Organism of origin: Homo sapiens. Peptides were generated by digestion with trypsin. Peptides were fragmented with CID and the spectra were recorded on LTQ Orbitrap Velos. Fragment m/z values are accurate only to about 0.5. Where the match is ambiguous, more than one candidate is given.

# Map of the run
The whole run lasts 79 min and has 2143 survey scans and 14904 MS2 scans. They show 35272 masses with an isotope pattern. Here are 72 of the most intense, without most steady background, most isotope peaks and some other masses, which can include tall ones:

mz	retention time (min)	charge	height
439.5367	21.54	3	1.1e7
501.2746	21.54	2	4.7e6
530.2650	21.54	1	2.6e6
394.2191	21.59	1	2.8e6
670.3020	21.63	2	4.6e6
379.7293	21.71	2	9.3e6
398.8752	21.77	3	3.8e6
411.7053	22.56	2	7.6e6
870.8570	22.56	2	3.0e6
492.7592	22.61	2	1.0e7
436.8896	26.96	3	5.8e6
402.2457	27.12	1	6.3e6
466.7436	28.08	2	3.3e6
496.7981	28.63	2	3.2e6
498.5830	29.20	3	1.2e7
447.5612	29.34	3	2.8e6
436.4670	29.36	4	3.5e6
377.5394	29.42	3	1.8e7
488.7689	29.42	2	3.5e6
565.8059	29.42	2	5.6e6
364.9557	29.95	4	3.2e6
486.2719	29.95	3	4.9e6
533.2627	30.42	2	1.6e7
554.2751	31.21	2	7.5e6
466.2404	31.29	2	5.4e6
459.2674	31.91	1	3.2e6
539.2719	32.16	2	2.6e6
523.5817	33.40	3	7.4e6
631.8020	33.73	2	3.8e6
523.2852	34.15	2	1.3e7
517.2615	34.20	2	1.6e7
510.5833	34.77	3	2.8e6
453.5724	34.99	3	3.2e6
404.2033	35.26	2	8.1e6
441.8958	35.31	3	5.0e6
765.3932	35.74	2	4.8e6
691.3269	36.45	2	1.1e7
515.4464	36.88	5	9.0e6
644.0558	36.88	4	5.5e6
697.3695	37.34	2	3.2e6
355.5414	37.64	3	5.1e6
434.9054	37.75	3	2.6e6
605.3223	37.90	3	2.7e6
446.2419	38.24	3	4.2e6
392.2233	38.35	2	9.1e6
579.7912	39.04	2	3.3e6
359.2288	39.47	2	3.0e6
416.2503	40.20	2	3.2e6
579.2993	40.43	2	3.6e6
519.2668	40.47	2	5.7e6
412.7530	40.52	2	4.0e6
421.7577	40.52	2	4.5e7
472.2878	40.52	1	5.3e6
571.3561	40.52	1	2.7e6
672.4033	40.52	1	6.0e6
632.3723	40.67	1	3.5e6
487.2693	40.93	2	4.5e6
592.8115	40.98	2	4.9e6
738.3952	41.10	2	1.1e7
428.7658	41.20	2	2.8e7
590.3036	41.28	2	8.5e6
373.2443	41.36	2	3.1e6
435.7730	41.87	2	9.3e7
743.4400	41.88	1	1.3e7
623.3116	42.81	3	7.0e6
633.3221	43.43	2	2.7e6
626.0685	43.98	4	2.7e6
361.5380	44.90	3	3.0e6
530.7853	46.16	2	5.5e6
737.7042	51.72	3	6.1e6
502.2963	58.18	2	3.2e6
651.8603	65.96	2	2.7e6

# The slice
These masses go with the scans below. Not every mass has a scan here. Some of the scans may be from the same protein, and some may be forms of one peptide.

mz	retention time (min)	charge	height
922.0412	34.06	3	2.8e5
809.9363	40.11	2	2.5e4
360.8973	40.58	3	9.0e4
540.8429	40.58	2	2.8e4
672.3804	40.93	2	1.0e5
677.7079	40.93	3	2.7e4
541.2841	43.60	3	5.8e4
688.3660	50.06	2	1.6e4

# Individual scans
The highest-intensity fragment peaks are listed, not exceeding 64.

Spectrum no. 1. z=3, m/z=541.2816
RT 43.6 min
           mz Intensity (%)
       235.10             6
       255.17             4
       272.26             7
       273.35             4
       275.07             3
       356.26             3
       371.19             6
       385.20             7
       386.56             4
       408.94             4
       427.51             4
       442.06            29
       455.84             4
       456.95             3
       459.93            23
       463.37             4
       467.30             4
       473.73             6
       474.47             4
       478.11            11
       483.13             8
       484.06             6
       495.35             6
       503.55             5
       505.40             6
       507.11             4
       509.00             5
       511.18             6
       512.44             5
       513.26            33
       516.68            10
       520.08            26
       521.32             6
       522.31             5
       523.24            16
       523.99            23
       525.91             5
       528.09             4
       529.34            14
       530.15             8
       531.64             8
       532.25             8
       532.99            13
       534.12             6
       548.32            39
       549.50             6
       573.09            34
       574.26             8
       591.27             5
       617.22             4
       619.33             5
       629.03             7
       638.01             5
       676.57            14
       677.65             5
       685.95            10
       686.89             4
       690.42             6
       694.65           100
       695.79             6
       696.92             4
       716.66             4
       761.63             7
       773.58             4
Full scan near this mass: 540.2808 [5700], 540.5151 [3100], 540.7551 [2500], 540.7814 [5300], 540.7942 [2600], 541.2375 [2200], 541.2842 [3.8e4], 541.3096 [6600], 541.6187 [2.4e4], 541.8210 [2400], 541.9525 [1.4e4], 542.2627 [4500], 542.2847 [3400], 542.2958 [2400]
Possible peptides:
1. SM[Oxidation]NEIKNLQYLPR (secure, 99%)
Source protein: Lysine-specific demethylase 9 (RSBN1, Q5VWQ0)
Ion assignments: 694.65 (y11++), 548.32 (y4), 573.09 (y9++), 478.11 (b4), 516.68 (y8++), 272.26 (y2), 385.20 (y3), 549.50 (y4 isotope), 235.10 (b2), 591.27 (b5)

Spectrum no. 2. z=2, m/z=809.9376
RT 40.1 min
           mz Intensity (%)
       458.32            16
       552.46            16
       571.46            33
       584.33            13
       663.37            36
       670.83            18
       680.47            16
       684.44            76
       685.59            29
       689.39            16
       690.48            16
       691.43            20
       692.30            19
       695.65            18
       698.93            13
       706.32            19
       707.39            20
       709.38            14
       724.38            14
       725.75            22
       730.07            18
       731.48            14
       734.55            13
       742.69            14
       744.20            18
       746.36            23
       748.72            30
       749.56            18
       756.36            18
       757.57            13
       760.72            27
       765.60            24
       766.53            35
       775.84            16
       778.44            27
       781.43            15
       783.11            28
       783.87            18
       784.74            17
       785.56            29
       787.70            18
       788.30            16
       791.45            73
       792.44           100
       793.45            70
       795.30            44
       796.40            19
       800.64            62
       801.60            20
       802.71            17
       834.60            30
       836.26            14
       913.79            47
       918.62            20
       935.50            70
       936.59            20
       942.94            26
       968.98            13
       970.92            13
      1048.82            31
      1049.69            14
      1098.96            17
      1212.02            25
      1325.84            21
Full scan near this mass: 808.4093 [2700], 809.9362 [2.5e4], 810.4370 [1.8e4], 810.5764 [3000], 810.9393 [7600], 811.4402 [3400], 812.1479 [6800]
Possible peptides:
1. ISKEILTQGQINSTS (secure, 99%)
Source protein: Lysine-specific demethylase 9 (RSBN1, Q5VWQ0)
Ion assignments: 684.44 (b6), 935.50 (y9), 800.64 (precursor-H2O++), 913.79 (b8), 571.46 (b5), 1048.82 (y10), 834.60 (y8), 685.59 (b6 isotope), 785.56 (b7), 1325.84 (b12), 936.59 (y9 isotope), 706.32 (y7), 689.39 (y7-NH3), 458.32 (b4), 1049.69 (y10 isotope)

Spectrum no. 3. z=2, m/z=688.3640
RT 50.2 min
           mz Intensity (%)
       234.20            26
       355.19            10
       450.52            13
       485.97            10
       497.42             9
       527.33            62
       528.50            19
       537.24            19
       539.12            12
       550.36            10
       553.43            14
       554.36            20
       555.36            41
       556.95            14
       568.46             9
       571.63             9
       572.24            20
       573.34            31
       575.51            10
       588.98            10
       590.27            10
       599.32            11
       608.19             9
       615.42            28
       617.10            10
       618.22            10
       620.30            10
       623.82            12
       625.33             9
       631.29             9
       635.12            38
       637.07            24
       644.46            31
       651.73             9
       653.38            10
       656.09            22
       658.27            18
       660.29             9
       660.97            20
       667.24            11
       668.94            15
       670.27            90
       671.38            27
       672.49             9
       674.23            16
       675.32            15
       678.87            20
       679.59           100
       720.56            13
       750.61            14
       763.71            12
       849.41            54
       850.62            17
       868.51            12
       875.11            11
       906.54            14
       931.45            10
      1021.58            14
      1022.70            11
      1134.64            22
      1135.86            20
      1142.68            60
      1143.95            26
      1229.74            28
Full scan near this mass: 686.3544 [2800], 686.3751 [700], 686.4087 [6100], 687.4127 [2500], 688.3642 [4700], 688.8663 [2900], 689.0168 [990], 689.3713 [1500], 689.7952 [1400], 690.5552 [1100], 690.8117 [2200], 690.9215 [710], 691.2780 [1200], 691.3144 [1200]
Possible peptides:
1. LQLDLHEPPVSQ (secure, 99%)
Source protein: Lysine-specific demethylase 9 (RSBN1, Q5VWQ0)
Ion assignments: 679.59 (precursor-H2O++), 527.33 (y5), 1142.68 (b10), 849.41 (b7), 555.36 (a5), 1229.74 (b11), 234.20 (y2), 1134.64 (y10), 528.50 (y5 isotope), 906.54 (y8), 1021.58 (y9), 720.56 (b6), 1022.70 (y9 isotope), 355.19 (b3)

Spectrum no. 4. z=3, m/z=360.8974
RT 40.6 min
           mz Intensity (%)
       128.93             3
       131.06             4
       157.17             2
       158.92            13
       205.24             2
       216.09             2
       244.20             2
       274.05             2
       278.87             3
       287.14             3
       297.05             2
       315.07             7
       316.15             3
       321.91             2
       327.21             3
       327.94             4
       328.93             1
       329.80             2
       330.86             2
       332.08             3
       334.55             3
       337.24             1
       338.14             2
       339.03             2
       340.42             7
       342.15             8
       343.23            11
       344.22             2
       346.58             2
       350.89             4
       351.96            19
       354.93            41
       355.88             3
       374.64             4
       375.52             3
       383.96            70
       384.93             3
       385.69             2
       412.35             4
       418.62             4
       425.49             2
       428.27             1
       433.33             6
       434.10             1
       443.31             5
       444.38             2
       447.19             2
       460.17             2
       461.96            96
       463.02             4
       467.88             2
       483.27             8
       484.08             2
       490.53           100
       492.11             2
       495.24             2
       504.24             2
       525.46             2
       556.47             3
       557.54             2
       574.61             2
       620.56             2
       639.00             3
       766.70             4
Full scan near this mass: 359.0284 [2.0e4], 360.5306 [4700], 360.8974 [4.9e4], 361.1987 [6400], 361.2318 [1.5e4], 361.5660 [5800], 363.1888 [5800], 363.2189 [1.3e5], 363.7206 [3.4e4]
Possible peptides:
1. TGGVPLIKAPK (secure, 99%)
Source protein: Lysine-specific demethylase 9 (RSBN1, Q5VWQ0)
Ion assignments: 490.53 (y10++), 461.96 (y9++), 383.96 (y7++ or b8++), 354.93 (precursor-H2O+++), 433.33 (y8++), 443.31 (y4), 131.06 (a2), 412.35 (b5), 556.47 (y5), 278.87 (y5++), 444.38 (y4 isotope)

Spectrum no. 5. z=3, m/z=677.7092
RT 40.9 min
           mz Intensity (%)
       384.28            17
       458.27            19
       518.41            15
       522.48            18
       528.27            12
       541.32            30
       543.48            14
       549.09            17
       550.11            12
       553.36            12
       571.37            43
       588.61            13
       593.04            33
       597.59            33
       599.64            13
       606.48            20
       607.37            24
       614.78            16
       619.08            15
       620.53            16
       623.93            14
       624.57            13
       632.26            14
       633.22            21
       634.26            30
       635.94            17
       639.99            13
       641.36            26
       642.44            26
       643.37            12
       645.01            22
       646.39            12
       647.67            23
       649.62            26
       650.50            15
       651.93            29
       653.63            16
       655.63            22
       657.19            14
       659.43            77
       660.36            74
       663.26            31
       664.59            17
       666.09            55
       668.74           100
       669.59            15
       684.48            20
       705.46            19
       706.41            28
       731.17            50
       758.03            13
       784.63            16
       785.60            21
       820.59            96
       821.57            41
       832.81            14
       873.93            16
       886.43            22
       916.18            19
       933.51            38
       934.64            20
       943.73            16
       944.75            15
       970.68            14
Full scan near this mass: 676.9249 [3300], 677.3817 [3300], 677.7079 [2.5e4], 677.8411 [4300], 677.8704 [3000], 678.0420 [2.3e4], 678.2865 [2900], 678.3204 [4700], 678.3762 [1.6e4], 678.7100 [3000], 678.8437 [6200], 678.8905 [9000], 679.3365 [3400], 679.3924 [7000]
Relative to scan 2, the neutral mass is about 412.25 Da heavier. The peaks in common include that scan's b4, b5, b6 and b7.
Possible peptides:
1. ISKEILTQGQINSTSGLNK (secure, 99%)
Source protein: Lysine-specific demethylase 9 (RSBN1, Q5VWQ0)
Ion assignments: 820.59 (y8 or b16-H2O++), 731.17 (y14++), 571.37 (b5), 933.51 (y9), 597.59 (b11-H2O++), 663.26 (b12++), 706.41 (y7), 785.60 (b7), 934.64 (y9 isotope), 684.48 (b6), 606.48 (b11++), 916.18 (y17++), 458.27 (b4), 518.41 (y5), 623.93 (y12++), 970.68 (b9), 553.36 (b5-H2O)

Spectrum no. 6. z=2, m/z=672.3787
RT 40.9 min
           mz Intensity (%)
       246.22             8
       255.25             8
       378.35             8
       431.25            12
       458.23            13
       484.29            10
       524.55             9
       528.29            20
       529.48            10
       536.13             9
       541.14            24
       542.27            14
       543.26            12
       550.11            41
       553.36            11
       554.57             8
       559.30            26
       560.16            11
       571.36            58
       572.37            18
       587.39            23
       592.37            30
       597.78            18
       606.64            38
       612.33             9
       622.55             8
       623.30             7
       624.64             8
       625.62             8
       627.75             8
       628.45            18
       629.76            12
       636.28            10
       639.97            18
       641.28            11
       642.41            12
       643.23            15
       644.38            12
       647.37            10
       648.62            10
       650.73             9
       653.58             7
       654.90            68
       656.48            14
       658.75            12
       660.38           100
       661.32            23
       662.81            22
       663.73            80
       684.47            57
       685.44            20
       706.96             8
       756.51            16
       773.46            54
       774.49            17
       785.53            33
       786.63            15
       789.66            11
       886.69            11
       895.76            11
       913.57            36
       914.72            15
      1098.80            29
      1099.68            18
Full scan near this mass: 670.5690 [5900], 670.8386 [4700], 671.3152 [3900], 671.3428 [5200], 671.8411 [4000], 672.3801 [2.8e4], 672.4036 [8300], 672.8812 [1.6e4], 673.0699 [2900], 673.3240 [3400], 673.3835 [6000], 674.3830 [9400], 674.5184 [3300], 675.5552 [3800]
Against scan 2, the neutral mass is about 275.12 Da lighter. The peaks in common include that scan's b4, b5, b6, b7 and b8. Moved by the same mass: scan 2's y7 to 431.25 (y4 here), y8 to 559.30 (y5 here), y9 to 660.38 (y6 here), y10 to 773.46 (y7 here).
Possible peptides:
1. ISKEILTQGQIN (secure, 99%)
Source protein: Lysine-specific demethylase 9 (RSBN1, Q5VWQ0)
Ion assignments: 660.38 (y6), 663.73 (precursor-H2O++), 571.36 (b5), 684.47 (b6), 773.46 (y7), 550.11 (b10++), 606.64 (b11++), 913.57 (b8), 785.53 (b7), 1098.80 (b10), 559.30 (y5), 661.32 (y6 isotope), 685.44 (b6 isotope), 1099.68 (b10 isotope), 774.49 (y7 isotope), 914.72 (b8 isotope), 786.63 (b7 isotope), 656.48 (a6), 458.23 (b4), 642.41 (y6-H2O), 431.25 (y4), 553.36 (b5-H2O), 560.16 (y5 isotope), 246.22 (y2)

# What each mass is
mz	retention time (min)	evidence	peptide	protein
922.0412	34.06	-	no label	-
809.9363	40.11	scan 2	ISKEILTQGQINSTS	RSBN1
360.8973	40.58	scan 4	TGGVPLIKAPK	RSBN1
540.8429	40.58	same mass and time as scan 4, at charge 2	TGGVPLIKAPK	RSBN1
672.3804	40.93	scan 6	ISKEILTQGQIN	RSBN1
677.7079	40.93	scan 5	ISKEILTQGQINSTSGLNK	RSBN1
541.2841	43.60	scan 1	SM[Oxidation]NEIKNLQYLPR	RSBN1
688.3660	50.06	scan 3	LQLDLHEPPVSQ	RSBN1

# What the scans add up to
- Scans 1, 2, 3, 4, 5 and 6: 6 peptides of Lysine-specific demethylase 9 (RSBN1, Q5VWQ0). These scans cover residues 223-233, 288-306, 554-566 and 634-645 of its 802 residues.